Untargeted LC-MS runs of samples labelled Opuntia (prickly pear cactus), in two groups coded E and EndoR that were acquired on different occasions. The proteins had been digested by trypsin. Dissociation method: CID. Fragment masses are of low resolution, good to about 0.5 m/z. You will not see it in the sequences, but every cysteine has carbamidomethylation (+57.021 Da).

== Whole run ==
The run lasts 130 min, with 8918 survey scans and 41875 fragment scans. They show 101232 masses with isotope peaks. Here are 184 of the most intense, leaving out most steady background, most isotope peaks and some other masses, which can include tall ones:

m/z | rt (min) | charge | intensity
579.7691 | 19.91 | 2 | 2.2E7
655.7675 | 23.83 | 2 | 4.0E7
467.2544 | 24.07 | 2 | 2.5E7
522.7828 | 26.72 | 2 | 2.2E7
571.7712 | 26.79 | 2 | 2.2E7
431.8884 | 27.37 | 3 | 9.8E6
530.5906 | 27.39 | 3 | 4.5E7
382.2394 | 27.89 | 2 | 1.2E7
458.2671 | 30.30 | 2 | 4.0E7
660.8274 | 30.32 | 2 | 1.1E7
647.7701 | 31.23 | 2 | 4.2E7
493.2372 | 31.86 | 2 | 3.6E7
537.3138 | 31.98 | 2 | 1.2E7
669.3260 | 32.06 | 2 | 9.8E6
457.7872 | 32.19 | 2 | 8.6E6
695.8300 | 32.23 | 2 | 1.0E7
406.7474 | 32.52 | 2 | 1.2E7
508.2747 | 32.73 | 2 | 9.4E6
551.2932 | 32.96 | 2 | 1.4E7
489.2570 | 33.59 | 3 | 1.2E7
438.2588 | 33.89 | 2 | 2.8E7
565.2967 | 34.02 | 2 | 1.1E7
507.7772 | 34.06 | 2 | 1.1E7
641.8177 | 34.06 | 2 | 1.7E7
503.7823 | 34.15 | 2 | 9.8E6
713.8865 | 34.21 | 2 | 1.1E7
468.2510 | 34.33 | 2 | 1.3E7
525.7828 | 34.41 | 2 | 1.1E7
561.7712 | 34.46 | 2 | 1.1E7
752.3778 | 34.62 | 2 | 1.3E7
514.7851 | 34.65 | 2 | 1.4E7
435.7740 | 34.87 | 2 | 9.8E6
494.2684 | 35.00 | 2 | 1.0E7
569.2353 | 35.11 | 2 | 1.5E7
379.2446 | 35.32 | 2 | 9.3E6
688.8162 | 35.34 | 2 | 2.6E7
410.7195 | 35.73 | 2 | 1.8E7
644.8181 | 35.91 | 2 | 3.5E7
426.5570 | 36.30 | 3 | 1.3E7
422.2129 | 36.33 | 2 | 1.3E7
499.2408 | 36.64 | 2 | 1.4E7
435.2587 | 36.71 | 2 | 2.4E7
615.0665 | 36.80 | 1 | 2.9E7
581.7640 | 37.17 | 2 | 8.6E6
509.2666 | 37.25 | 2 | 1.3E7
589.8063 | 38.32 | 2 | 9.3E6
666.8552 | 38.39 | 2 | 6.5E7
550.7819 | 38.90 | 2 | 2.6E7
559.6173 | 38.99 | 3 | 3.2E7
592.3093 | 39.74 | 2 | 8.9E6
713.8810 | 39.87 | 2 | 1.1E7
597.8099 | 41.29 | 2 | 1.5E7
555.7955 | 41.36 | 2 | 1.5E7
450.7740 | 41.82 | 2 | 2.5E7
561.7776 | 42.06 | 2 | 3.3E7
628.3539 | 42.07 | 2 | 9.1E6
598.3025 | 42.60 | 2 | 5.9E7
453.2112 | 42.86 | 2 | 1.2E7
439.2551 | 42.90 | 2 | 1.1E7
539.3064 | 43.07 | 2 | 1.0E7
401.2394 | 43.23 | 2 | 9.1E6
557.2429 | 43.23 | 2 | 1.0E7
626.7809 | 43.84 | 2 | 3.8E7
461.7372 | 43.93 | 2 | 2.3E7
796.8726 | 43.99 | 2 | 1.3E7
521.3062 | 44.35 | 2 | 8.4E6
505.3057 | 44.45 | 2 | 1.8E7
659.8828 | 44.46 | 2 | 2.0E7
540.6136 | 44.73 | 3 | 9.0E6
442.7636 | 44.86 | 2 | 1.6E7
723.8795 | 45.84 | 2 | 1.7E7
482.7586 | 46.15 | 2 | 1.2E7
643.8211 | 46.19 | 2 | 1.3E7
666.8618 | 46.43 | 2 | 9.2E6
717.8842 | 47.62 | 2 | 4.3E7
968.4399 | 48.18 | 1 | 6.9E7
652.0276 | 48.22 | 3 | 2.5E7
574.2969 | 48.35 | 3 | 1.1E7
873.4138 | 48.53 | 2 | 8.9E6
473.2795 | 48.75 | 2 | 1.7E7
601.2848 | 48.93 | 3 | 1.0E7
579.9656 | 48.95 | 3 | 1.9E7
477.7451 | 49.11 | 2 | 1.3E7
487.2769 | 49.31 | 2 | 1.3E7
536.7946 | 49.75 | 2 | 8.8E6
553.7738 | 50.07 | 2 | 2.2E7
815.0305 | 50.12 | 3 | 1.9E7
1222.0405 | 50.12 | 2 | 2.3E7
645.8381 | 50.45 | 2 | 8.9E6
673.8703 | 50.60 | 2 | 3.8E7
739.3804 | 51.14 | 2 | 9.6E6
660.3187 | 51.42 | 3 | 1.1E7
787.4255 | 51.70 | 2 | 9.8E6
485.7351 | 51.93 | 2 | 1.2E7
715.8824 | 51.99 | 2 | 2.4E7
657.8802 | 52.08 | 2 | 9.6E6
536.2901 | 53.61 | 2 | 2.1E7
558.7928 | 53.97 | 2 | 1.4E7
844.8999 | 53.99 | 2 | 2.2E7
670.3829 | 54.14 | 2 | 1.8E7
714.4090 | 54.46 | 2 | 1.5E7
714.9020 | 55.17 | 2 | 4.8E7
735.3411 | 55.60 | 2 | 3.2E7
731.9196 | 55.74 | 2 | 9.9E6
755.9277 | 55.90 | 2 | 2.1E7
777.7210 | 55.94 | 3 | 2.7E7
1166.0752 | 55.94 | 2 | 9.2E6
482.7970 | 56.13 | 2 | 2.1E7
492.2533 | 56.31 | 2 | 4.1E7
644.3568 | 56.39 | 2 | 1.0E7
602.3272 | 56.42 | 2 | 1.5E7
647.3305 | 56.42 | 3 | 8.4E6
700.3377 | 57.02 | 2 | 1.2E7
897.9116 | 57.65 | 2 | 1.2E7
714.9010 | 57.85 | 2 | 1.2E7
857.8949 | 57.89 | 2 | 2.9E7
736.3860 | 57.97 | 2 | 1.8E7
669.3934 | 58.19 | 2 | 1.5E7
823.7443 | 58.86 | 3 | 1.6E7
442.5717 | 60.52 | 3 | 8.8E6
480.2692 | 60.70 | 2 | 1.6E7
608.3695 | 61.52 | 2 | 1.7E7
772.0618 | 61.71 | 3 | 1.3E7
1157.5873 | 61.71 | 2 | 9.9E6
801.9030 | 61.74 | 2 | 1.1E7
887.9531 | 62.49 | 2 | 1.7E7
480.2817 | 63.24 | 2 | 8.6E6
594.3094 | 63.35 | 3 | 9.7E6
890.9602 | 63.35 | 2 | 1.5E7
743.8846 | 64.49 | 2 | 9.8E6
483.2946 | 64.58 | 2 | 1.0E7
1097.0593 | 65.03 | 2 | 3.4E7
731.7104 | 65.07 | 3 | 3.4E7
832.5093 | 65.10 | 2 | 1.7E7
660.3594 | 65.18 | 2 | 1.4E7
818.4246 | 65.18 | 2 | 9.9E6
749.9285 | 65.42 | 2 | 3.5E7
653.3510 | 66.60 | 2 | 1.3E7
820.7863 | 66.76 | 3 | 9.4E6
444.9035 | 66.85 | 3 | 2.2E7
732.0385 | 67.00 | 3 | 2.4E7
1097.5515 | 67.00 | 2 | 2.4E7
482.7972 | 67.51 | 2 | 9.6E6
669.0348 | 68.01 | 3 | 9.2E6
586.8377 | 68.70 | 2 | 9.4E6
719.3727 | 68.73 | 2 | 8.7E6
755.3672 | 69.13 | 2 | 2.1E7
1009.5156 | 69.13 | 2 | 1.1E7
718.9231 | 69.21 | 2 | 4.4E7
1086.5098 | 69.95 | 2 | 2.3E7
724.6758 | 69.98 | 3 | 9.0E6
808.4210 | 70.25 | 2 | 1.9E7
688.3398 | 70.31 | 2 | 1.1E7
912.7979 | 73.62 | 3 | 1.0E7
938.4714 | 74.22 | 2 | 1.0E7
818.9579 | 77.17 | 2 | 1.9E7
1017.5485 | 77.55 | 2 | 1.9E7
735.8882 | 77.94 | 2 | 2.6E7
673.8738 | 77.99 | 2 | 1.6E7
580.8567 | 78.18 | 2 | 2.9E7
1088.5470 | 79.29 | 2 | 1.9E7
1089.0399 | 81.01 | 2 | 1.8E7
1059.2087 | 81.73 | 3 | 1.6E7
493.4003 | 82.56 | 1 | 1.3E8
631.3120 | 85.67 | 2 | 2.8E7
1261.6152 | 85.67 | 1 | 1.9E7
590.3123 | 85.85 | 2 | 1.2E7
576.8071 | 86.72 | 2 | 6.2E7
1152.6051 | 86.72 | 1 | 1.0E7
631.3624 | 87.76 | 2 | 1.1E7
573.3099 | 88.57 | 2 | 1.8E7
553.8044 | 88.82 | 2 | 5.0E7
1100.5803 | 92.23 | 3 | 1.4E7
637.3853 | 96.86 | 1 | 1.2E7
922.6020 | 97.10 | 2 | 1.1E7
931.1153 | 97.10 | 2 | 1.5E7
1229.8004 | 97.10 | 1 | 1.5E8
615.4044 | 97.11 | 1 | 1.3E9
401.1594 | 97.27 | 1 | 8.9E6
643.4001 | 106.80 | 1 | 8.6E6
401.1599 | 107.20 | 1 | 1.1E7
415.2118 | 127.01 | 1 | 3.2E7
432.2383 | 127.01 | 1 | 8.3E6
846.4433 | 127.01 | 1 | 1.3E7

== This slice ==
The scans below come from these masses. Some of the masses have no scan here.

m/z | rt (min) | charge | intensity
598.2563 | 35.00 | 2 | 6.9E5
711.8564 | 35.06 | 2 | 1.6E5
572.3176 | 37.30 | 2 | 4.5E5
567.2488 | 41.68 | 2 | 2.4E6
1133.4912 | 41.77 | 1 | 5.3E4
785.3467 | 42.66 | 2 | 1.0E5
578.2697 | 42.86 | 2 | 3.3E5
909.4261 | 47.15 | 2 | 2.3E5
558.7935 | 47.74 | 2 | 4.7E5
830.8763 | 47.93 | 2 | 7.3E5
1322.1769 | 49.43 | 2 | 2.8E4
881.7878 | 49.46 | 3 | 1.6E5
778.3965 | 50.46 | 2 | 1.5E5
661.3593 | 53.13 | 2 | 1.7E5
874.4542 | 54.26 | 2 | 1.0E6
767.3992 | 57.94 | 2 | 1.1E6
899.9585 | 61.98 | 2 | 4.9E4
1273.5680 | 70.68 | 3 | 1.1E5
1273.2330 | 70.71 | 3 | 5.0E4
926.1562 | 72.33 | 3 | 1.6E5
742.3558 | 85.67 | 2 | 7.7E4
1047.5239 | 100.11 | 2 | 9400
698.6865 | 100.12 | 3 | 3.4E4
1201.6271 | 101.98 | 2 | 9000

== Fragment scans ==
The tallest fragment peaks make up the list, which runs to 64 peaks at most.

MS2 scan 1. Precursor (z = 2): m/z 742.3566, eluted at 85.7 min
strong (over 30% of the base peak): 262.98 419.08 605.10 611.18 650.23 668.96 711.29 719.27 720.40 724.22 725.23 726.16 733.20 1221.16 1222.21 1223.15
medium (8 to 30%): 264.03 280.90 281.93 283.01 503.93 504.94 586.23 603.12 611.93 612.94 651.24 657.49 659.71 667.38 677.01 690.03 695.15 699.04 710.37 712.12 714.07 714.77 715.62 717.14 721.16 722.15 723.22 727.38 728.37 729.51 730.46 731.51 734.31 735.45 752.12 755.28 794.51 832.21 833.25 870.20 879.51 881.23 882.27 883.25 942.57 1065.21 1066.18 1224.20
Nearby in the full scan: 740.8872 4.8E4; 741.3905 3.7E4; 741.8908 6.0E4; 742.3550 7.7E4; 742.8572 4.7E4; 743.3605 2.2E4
Leading candidate: NLDFLEM[Oxidation]WRPF (prob. 98%)
Fragment assignments: 262.98 y2, 419.08 y3, 586.23 b5-NH3, 603.12 b5, 605.10 y4, 611.18 b9^2+, 714.07 b6-H2O, 733.20 p-H2O^2+, 752.12 y5, 881.23 y6, 1065.21 b8

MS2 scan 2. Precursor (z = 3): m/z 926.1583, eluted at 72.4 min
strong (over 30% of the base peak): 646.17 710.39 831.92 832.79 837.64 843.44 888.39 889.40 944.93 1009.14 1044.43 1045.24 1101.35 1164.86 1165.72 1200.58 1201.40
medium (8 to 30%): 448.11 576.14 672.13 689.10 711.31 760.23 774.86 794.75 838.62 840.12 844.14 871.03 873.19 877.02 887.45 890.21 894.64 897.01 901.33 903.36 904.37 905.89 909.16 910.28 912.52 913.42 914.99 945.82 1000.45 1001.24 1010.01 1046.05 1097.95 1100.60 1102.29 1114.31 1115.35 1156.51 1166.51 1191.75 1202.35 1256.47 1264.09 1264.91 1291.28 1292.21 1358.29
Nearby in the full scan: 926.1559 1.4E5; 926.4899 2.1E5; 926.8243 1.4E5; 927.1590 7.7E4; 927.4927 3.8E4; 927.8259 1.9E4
Leading candidate: FTQAQLAQLINEKPQIIQEYESGK (prob. 99%)
Fragment assignments: 448.11 b4, 576.14 b5, 710.39 y12^2+, 760.23 b7, 774.86 y13^2+, 831.92 y14^2+, 843.44 y22^3+, 888.39 b8 or y15^2+, 912.52 b16^2+, 944.93 y16^2+, 1009.14 y17^2+, 1044.43 y18^2+, 1097.95 b19^2+, 1101.35 y19^2+, 1164.86 y20^2+, 1200.58 y21^2+, 1264.91 y22^2+

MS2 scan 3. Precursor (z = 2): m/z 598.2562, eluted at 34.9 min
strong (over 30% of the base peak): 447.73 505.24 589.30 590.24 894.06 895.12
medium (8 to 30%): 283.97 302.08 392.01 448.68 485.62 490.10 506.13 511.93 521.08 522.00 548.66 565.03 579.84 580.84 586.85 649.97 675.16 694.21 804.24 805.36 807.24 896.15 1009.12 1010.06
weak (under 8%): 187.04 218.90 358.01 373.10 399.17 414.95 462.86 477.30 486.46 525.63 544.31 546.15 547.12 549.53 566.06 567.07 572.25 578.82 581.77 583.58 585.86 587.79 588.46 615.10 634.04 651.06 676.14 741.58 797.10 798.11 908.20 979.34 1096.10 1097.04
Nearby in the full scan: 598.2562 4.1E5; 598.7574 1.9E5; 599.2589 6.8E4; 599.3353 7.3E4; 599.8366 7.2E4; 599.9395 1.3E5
Leading candidate: VSDPFEEGCR (prob. 99%)
Fragment assignments: 187.04 b2, 283.97 b3-H2O, 302.08 b3, 392.01 y3, 447.73 y7^2+, 505.24 y8^2+, 521.08 y4, 522.00 y4 isotope, 546.15 b5, 548.66 y9^2+, 589.30 p-H2O^2+, 649.97 y5, 651.06 y5 isotope, 675.16 b6, 676.14 b6 isotope, 797.10 y6, 804.24 b7, 894.06 y7, 895.12 y7 isotope, 1009.12 y8, 1010.06 y8 isotope

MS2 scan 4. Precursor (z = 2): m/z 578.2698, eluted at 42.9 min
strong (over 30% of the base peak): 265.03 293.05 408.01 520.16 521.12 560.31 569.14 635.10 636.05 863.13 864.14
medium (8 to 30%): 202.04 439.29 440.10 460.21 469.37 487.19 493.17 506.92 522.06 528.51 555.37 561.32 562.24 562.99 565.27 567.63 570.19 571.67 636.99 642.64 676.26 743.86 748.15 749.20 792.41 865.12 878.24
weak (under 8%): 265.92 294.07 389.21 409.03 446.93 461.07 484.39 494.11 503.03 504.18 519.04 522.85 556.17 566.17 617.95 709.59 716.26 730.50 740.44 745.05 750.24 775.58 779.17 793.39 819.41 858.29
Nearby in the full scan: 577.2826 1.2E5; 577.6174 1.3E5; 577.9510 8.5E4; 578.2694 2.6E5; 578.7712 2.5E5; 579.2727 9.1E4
Leading candidate: YEDLDPTFR (prob. 98%)
Fragment assignments: 265.03 a2, 293.05 b2, 408.01 b3, 409.03 b3 isotope, 520.16 y4, 569.14 p-H2O^2+, 635.10 y5, 636.05 b5, 636.99 b5 isotope, 748.15 y6, 749.20 y6 isotope, 863.13 y7, 864.14 y7 isotope

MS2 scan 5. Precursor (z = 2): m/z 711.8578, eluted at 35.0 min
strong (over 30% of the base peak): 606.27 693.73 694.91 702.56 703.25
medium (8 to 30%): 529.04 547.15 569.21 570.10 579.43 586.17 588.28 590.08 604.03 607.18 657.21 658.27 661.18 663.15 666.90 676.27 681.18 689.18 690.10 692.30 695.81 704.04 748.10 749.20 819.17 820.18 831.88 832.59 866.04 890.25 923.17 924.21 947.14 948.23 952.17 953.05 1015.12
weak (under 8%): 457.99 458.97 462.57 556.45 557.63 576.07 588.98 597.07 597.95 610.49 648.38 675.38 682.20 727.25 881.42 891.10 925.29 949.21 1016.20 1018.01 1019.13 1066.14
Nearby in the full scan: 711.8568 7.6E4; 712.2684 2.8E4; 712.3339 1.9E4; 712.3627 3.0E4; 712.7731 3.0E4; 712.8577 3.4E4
Leading candidate: FIGSAGAASATMNPK (prob. 99%)
Fragment assignments: 457.99 b5-H2O, 576.07 a7, 586.17 b7-H2O, 590.08 y5, 604.03 b7, 657.21 b8-H2O, 661.18 y6, 702.56 p-H2O^2+, 748.10 y7, 749.20 y7 isotope, 819.17 y8, 890.25 y9, 947.14 y10, 948.23 y10 isotope

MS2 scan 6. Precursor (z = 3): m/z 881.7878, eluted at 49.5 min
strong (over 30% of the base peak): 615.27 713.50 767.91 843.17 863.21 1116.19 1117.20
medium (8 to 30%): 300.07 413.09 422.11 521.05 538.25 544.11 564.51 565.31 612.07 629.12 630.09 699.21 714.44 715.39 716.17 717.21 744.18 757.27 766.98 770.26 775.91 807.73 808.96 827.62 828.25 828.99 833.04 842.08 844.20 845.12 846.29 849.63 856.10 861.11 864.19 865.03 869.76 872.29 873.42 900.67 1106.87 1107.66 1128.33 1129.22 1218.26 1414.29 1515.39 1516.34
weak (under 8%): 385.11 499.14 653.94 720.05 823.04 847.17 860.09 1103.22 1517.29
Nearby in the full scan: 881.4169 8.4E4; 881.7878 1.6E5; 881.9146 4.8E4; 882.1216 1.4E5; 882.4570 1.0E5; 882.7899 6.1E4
Leading candidate: SVLIPSTGSTSTSPVTPSTPTTPNSAR (prob. 90%)
Fragment assignments: 300.07 b3, 385.11 a4, 413.09 b4, 422.11 y8^2+, 544.11 y5, 564.51 y11^2+, 615.27 y12^2+, 713.50 y14^2+, 807.73 y16^2+, 843.17 y8, 844.20 y8 isotope, 900.67 b19^2+, 1103.22 a12, 1116.19 y23^2+, 1128.33 y11, 1129.22 y11 isotope, 1218.26 b13, 1414.29 b15, 1515.39 b16, 1516.34 b16 isotope

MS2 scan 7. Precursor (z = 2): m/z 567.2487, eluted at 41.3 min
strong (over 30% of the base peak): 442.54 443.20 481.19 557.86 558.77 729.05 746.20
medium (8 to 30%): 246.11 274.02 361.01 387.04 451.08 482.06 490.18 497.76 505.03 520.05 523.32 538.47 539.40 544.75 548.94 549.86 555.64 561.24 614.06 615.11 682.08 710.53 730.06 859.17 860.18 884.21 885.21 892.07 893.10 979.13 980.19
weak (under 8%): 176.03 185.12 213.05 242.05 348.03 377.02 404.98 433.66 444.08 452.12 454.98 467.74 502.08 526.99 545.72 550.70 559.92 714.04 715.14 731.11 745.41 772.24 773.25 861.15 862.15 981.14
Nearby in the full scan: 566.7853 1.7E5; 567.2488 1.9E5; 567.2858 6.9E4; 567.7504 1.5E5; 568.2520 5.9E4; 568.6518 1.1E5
Leading candidate: GPSYDYFER (prob. 99%)
Fragment assignments: 242.05 b3, 377.02 a4, 387.04 b4-H2O, 404.98 b4, 451.08 y3, 452.12 y3 isotope, 481.19 y7-H2O^2+, 490.18 y7^2+, 502.08 b5-H2O, 520.05 b5, 538.47 y8^2+, 557.86 p-H2O^2+, 614.06 y4, 615.11 y4 isotope, 729.05 y5, 730.06 y5 isotope, 892.07 y6, 893.10 y6 isotope, 979.13 y7, 980.19 y7 isotope

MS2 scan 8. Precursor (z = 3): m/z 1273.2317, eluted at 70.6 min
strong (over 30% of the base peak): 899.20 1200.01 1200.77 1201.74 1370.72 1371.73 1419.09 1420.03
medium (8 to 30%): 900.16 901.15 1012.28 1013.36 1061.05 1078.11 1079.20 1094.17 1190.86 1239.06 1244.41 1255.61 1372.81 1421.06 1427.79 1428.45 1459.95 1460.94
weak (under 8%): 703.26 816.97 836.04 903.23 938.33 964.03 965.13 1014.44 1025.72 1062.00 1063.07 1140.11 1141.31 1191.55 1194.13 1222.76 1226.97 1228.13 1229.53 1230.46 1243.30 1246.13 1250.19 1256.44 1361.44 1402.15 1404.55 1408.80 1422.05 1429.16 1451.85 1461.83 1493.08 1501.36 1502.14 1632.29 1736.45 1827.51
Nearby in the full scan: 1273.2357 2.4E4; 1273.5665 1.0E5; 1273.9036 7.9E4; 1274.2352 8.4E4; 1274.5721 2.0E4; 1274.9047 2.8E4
Leading candidate: FWGDEAEENPDEPDGPSAADGESSTSQLPVDQLSIK (prob. 90%)
Fragment assignments: 703.26 y6, 899.20 y8, 900.16 y8 isotope, 964.03 b8, 1012.28 y9, 1061.05 b9-NH3, 1062.00 b9-NH3 isotope, 1078.11 b9, 1079.20 b9 isotope, 1094.17 y22^2+ or b21^2+, 1190.86 y24-H2O^2+, 1200.01 y24^2+, 1255.61 y25-H2O^2+, 1370.72 y27^2+, 1419.09 b12 or y28-NH3^2+, 1427.79 y28^2+, 1459.95 b28^2+

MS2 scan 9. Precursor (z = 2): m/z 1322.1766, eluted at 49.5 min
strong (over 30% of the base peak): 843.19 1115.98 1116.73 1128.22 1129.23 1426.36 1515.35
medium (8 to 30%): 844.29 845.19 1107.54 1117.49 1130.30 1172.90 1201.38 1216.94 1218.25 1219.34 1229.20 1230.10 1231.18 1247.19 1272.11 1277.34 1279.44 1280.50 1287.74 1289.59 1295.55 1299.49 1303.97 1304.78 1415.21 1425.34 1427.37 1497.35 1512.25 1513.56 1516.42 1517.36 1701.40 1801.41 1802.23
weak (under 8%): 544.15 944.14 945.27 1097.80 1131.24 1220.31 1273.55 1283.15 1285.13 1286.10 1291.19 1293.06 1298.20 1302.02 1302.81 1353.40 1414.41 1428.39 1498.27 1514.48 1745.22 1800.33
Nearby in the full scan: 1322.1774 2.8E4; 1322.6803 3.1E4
Same neutral mass as scan 6, in a different charge state and at about the same time. Recurring here: that scan's b13, b15, b16, y5, y8, y11 and y23^2+.
Leading candidate: SVLIPSTGSTSTSPVTPSTPTTPNSAR (prob. 90%)
Fragment assignments: 544.15 y5, 843.19 y8, 844.29 y8 isotope, 944.14 y9, 1115.98 y23^2+, 1128.22 y11, 1129.23 y11 isotope, 1218.25 b13, 1219.34 b13 isotope, 1229.20 y12, 1414.41 b15, 1425.34 y14, 1497.35 b16-H2O, 1498.27 b16-H2O isotope, 1515.35 b16, 1516.42 b16 isotope, 1801.41 y18, 1802.23 y18 isotope

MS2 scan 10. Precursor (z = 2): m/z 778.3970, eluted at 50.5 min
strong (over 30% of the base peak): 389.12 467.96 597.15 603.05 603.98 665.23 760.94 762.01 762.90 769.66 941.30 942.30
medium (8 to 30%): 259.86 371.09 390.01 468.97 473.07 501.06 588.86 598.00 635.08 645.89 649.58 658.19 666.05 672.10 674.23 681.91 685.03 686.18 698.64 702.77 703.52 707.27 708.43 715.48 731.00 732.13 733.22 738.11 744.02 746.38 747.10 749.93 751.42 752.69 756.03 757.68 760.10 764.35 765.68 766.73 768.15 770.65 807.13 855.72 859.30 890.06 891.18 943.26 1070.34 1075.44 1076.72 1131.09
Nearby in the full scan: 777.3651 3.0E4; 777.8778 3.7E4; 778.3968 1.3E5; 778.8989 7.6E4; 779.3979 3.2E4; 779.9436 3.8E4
Leading candidate: EPSGDEPLQTIELK (prob. 99%)
Fragment assignments: 259.86 y2, 371.09 b4 or y3-H2O, 389.12 y3, 467.96 b5-H2O, 468.97 b5-H2O isotope, 603.05 y5, 665.23 y12^2+, 807.13 b8-H2O, 941.30 y8, 942.30 y8 isotope, 1070.34 y9

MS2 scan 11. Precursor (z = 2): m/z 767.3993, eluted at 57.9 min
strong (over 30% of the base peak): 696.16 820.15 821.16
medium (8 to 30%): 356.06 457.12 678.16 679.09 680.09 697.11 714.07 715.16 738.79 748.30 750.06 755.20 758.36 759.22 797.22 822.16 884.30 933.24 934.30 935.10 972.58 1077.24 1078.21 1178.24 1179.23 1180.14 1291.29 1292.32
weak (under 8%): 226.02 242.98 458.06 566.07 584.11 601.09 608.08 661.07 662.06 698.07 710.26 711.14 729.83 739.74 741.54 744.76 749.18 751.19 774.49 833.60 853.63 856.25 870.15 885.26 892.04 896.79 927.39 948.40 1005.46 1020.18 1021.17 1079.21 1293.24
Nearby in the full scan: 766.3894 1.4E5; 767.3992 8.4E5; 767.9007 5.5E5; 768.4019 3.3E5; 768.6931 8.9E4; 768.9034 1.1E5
Leading candidate: NQLTGSIPDSFGGLK (prob. 99%)
Fragment assignments: 226.02 b2-NH3, 356.06 b3 or y4-H2O, 457.12 b4, 458.06 b4 isotope, 584.11 b6-NH3, 601.09 b6, 608.08 y6, 696.16 b7-H2O, 710.26 y14^2+, 714.07 b7, 715.16 b7 isotope, 758.36 p-H2O^2+, 820.15 y8, 821.16 y8 isotope, 933.24 y9, 1020.18 y10, 1077.24 y11, 1078.21 y11 isotope, 1178.24 y12, 1291.29 y13, 1292.32 y13 isotope

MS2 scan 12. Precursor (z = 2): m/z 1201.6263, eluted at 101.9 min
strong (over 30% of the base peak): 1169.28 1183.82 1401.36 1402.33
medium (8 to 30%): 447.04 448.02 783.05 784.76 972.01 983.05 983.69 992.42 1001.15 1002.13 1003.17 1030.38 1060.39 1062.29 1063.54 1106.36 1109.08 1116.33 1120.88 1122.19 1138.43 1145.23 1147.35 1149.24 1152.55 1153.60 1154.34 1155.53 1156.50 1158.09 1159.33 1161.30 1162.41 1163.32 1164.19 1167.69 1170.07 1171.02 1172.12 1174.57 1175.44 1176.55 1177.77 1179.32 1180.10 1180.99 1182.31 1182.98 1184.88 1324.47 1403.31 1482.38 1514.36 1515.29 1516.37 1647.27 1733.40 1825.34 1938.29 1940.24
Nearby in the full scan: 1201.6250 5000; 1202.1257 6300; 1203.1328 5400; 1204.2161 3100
Leading candidate: WADSPISMLPIYQELIEAGLR (prob. 90%)
Fragment assignments: 972.01 y17^2+, 983.05 b9-H2O, 1001.15 b9, 1401.36 y12, 1402.33 y12 isotope, 1514.36 y13, 1515.29 y13 isotope

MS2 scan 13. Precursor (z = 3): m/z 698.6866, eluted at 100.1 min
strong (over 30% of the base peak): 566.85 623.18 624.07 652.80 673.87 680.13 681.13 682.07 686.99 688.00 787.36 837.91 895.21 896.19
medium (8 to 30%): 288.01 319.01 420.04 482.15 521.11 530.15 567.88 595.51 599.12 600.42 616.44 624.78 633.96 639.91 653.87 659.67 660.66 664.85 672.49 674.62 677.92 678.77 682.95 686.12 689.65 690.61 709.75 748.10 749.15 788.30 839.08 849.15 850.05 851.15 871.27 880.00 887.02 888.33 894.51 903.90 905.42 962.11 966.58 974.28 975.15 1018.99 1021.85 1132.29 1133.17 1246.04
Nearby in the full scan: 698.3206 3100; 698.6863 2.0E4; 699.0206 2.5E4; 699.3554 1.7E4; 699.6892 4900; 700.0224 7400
Leading candidate: TWVDSLGEMILTNLTTGDK (prob. 99%)
Fragment assignments: 288.01 b2, 319.01 y3, 420.04 y4, 482.15 y9^2+, 521.11 y5, 566.85 b10^2+, 623.18 b11^2+, 664.85 b12-H2O^2+, 673.87 b12^2+, 748.10 y7, 787.36 b14^2+, 837.91 b15^2+, 849.15 y8, 888.33 b8 or b16^2+, 903.90 y17^2+, 974.28 b18^2+, 1132.29 b10, 1133.17 b10 isotope

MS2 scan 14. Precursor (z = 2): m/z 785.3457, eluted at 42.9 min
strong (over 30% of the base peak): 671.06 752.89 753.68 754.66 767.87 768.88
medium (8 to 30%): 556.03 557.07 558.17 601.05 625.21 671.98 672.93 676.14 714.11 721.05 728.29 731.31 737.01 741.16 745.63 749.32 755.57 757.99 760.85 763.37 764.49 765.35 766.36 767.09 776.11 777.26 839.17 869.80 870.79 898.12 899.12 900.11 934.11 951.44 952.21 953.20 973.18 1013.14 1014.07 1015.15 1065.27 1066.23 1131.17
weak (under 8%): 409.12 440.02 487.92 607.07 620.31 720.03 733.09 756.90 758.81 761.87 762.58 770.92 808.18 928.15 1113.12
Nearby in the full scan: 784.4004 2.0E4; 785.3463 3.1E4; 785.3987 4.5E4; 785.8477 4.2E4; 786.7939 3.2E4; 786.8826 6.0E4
Leading candidate: VGADDVDNIDM[Oxidation]AYR (prob. 90%)
Fragment assignments: 409.12 y3, 440.02 b5-H2O, 556.03 y4, 671.06 y5, 767.09 y6-NH3, 776.11 p-H2O^2+, 898.12 y7, 899.12 b9, 900.11 b9 isotope, 1013.14 y8, 1014.07 y8 isotope

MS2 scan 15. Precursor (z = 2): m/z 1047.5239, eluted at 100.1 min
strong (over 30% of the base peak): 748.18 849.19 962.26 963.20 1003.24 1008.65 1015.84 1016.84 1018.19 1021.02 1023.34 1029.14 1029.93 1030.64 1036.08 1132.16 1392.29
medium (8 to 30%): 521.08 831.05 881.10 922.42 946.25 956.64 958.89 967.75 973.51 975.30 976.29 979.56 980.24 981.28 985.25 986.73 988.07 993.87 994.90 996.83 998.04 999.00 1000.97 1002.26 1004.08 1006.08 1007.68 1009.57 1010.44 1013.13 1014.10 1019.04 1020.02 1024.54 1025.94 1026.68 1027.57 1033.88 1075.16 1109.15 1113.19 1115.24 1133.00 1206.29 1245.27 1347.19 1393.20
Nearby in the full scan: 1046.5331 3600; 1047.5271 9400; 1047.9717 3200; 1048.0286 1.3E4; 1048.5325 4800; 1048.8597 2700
The same neutral mass as scan 13, in a different charge state and at about the same time. Recurring here: that scan's b10, y5, y7 and y8.
Leading candidate: TWVDSLGEMILTNLTTGDK (prob. 90%)
Fragment assignments: 521.08 y5, 748.18 y7, 849.19 y8, 962.26 y9, 996.83 y18^2+, 1132.16 b10, 1133.00 b10 isotope, 1206.29 y11, 1245.27 b11, 1392.29 y13, 1393.20 y13 isotope

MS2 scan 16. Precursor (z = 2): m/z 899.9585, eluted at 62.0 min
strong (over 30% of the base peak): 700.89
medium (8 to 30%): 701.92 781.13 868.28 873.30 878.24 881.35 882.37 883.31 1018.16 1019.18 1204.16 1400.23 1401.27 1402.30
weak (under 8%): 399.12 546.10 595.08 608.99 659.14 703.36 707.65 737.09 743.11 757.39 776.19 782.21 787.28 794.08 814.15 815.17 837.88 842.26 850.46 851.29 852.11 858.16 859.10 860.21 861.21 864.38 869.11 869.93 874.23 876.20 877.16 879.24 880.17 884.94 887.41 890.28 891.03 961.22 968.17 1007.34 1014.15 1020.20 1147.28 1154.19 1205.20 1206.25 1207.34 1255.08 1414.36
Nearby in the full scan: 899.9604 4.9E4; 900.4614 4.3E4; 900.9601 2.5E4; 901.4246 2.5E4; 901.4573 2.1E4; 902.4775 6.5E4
Leading candidate: GDLLPVGEPALM[Oxidation]MSPQK (prob. 50%); GDLLPVGEPALMM[Oxidation]SPQK (prob. 50%)
Localization is not certain.
Fragment assignments, assuming the first: 399.12 b4, 595.08 b6, 700.89 y13^2+, 737.09 y6, 781.13 b8, 782.21 b8 isotope, 860.21 b9-H2O, 861.21 b9-H2O isotope, 878.24 b9, 1018.16 y9, 1019.18 y9 isotope, 1147.28 y10, 1204.16 y11, 1205.20 y11 isotope, 1400.23 y13, 1401.27 y13 isotope

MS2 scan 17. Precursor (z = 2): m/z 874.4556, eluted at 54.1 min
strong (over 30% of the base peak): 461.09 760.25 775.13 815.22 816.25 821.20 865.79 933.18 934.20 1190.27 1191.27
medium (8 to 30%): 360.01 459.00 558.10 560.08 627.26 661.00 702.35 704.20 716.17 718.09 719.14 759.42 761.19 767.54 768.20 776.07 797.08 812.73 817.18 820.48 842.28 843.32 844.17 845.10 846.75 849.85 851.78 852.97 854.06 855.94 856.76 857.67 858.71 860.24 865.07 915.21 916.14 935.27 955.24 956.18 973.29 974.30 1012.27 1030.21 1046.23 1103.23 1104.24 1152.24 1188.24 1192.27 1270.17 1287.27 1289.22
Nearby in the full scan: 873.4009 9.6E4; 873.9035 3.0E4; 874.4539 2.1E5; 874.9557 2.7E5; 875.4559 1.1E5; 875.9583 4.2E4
Leading candidate: VDMLVSGIGTGGTVTGAGR (prob. 99%)
Fragment assignments: 360.01 y4, 459.00 b4, 461.09 y5, 558.10 b5, 560.08 y6, 661.00 y7, 718.09 y8, 719.14 y8 isotope, 775.13 y9, 776.07 y9 isotope, 797.08 b8-H2O, 815.22 b8, 865.07 p-H2O^2+, 915.21 y11-H2O, 933.18 y11, 934.20 y11 isotope, 955.24 b10-H2O, 973.29 b10, 974.30 b10 isotope, 1012.27 b11-H2O, 1030.21 b11, 1046.23 y12, 1103.23 y13, 1104.24 y13 isotope, 1188.24 b13, 1190.27 y14, 1191.27 y14 isotope, 1287.27 b14

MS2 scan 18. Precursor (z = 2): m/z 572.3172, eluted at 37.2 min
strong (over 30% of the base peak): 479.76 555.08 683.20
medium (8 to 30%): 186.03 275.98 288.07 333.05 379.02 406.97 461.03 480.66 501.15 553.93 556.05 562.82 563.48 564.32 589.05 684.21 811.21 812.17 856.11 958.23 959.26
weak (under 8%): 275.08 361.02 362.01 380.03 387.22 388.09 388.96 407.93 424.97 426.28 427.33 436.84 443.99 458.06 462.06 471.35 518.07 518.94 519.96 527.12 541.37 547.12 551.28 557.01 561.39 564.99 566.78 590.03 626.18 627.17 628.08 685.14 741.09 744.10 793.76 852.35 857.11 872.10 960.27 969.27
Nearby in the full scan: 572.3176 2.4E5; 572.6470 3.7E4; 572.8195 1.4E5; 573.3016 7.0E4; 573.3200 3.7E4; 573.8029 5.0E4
Leading candidate: GQFQGAPAVIR (prob. 99%)
Fragment assignments: 186.03 b2, 288.07 y2, 333.05 b3, 387.22 y3, 443.99 b4-NH3, 458.06 y4, 461.03 b4, 462.06 b4 isotope, 479.76 y9^2+, 501.15 b5-NH3, 518.07 b5, 555.08 y5, 556.05 y5 isotope, 589.05 b6, 590.03 b6 isotope, 626.18 y6, 627.17 y6 isotope, 683.20 y7, 684.21 y7 isotope, 811.21 y8, 812.17 y8 isotope, 856.11 b9, 857.11 b9 isotope, 958.23 y9, 959.26 y9 isotope, 969.27 b10

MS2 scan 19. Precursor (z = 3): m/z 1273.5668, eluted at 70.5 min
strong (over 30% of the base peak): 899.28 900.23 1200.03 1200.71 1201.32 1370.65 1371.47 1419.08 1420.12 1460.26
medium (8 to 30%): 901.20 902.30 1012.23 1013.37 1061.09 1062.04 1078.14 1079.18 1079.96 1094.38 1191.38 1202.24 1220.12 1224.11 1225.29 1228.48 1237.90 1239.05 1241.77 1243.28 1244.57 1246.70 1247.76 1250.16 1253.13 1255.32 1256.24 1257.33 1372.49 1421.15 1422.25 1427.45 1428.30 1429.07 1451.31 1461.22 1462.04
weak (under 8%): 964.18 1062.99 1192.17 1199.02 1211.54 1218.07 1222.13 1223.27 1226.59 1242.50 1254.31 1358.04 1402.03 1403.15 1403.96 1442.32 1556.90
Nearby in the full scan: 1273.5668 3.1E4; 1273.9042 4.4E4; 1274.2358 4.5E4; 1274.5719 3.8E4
Leading candidate: FWGDEAEENPDEPDGPSAADGESSTSQLPVDQLSIK as its M+1 isotope (prob. 55%)
Fragment assignments: 899.28 y8, 964.18 b8, 1012.23 y9, 1013.37 y9 isotope, 1061.09 b9-NH3, 1062.04 b9-NH3 isotope, 1078.14 b9, 1079.18 b9 isotope, 1200.03 y24^2+, 1370.65 y27^2+, 1419.08 b12, 1420.12 b12 isotope, 1427.45 y28^2+, 1460.26 b28^2+

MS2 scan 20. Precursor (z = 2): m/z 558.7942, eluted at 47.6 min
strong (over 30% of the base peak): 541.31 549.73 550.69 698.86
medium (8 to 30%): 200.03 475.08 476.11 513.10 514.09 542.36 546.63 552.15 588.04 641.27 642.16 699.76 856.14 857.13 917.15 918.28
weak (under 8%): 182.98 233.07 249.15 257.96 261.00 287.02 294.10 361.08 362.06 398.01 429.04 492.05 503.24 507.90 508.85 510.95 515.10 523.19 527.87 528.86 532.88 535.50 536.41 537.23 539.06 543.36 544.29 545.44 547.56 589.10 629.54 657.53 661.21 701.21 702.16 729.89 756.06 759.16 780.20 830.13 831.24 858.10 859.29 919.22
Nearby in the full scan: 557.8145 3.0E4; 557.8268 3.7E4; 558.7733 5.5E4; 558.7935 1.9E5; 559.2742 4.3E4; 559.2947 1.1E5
Leading candidate: AQSELLNWR (prob. 99%)
Fragment assignments: 182.98 b2-NH3, 200.03 b2, 287.02 b3, 361.08 y2, 398.01 b4-H2O, 475.08 y3, 476.11 y3 isotope, 514.09 y8-H2O^2+, 549.73 p-H2O^2+, 588.04 y4, 589.10 y4 isotope, 642.16 b6, 701.21 y5, 917.15 y7, 918.28 y7 isotope

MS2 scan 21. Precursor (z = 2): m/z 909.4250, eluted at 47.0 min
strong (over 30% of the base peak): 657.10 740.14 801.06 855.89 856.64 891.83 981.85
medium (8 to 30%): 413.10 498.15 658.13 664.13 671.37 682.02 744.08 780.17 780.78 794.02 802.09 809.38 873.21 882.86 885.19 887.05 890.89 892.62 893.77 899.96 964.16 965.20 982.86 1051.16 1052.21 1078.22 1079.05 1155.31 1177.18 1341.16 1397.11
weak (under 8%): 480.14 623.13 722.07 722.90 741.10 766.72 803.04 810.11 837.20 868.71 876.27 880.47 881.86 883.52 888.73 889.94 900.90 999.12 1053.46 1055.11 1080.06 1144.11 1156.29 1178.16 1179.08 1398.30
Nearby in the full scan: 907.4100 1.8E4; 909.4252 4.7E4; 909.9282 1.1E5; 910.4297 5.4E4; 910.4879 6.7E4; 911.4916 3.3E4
Leading candidate: SLGYGYVNYGSPQDAAR (prob. 90%)
Fragment assignments: 623.13 b6-H2O, 657.10 y6, 658.13 y6 isotope, 722.07 b7-H2O, 740.14 b7, 741.10 b7 isotope, 744.08 y7, 780.78 y14^2+, 801.06 y8, 802.09 y8 isotope, 809.38 y15^2+, 837.20 b8-NH3, 856.64 y16-H2O^2+, 964.16 y9, 999.12 b9-H2O, 1078.22 y10, 1079.05 y10 isotope, 1177.18 y11, 1178.16 y11 isotope

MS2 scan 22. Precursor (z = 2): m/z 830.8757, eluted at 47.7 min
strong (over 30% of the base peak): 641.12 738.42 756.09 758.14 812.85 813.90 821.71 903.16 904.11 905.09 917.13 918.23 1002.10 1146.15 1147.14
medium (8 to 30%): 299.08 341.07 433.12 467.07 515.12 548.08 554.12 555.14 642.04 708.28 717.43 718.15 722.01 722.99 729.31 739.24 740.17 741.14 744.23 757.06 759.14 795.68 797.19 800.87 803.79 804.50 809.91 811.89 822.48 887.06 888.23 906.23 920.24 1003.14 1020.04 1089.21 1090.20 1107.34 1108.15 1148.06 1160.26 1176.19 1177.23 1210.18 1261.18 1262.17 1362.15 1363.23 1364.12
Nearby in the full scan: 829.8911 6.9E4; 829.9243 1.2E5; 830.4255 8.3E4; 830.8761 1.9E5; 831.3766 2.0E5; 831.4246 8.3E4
Leading candidate: GQLTDGSVFDSSYER (prob. 99%)
Fragment assignments: 299.08 b3, 467.07 y3, 515.12 b5, 554.12 y4 or b6-H2O, 641.12 y5, 738.42 y13^2+, 740.17 b8-H2O, 756.09 y6, 757.06 y6 isotope, 758.14 b8, 759.14 b8 isotope, 821.71 p-H2O^2+, 888.23 b9-NH3, 903.16 y7, 904.11 y7 isotope, 1002.10 y8, 1003.14 y8 isotope, 1089.21 y9 or b11-H2O, 1107.34 b11, 1146.15 y10, 1177.23 b12-NH3, 1261.18 y11

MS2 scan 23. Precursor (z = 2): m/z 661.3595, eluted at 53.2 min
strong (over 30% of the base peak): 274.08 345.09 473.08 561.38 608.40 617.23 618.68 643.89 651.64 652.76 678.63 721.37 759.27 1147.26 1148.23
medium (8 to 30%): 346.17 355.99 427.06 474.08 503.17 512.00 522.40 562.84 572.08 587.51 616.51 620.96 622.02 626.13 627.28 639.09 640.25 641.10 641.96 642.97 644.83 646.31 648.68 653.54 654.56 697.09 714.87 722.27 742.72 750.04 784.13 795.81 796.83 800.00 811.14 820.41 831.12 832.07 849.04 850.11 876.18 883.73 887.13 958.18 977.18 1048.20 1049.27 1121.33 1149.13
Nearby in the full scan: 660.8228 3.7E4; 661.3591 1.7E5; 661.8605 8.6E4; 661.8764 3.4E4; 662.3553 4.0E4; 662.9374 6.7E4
Leading candidate: SIYASDLVQAVR (prob. 99%)
Fragment assignments: 274.08 y2, 345.09 y3, 473.08 y4, 474.08 y4 isotope, 561.38 y10^2+, 572.08 y5, 750.04 b7, 800.00 y7, 831.12 b8-H2O, 832.07 b8-H2O isotope, 849.04 b8, 850.11 b8 isotope, 887.13 y8, 958.18 y9, 977.18 b9, 1048.20 b10, 1049.27 b10 isotope, 1121.33 y10, 1147.26 b11, 1148.23 b11 isotope

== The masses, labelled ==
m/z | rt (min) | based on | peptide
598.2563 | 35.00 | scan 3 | VSDPFEEGCR
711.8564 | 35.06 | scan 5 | FIGSAGAASATMNPK
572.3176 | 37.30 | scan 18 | GQFQGAPAVIR
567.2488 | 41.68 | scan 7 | GPSYDYFER
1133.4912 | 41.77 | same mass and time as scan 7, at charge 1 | GPSYDYFER
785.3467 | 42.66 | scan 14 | VGADDVDNIDM[Oxidation]AYR
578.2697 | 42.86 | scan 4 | YEDLDPTFR
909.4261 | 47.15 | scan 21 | SLGYGYVNYGSPQDAAR
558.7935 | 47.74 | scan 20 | AQSELLNWR
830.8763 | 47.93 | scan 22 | GQLTDGSVFDSSYER
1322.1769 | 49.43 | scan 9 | SVLIPSTGSTSTSPVTPSTPTTPNSAR
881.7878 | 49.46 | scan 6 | SVLIPSTGSTSTSPVTPSTPTTPNSAR
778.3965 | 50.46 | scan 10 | EPSGDEPLQTIELK
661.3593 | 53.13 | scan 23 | SIYASDLVQAVR
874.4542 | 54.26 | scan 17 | VDMLVSGIGTGGTVTGAGR
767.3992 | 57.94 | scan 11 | NQLTGSIPDSFGGLK
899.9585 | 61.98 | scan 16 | GDLLPVGEPALM[Oxidation]MSPQK (site uncertain)
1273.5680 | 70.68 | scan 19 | FWGDEAEENPDEPDGPSAADGESSTSQLPVDQLSIK as its M+1 isotope (uncertain)
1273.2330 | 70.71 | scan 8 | FWGDEAEENPDEPDGPSAADGESSTSQLPVDQLSIK
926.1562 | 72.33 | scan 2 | FTQAQLAQLINEKPQIIQEYESGK
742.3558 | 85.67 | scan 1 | NLDFLEM[Oxidation]WRPF
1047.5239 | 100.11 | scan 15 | TWVDSLGEMILTNLTTGDK
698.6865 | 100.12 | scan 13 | TWVDSLGEMILTNLTTGDK
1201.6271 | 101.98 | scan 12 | WADSPISMLPIYQELIEAGLR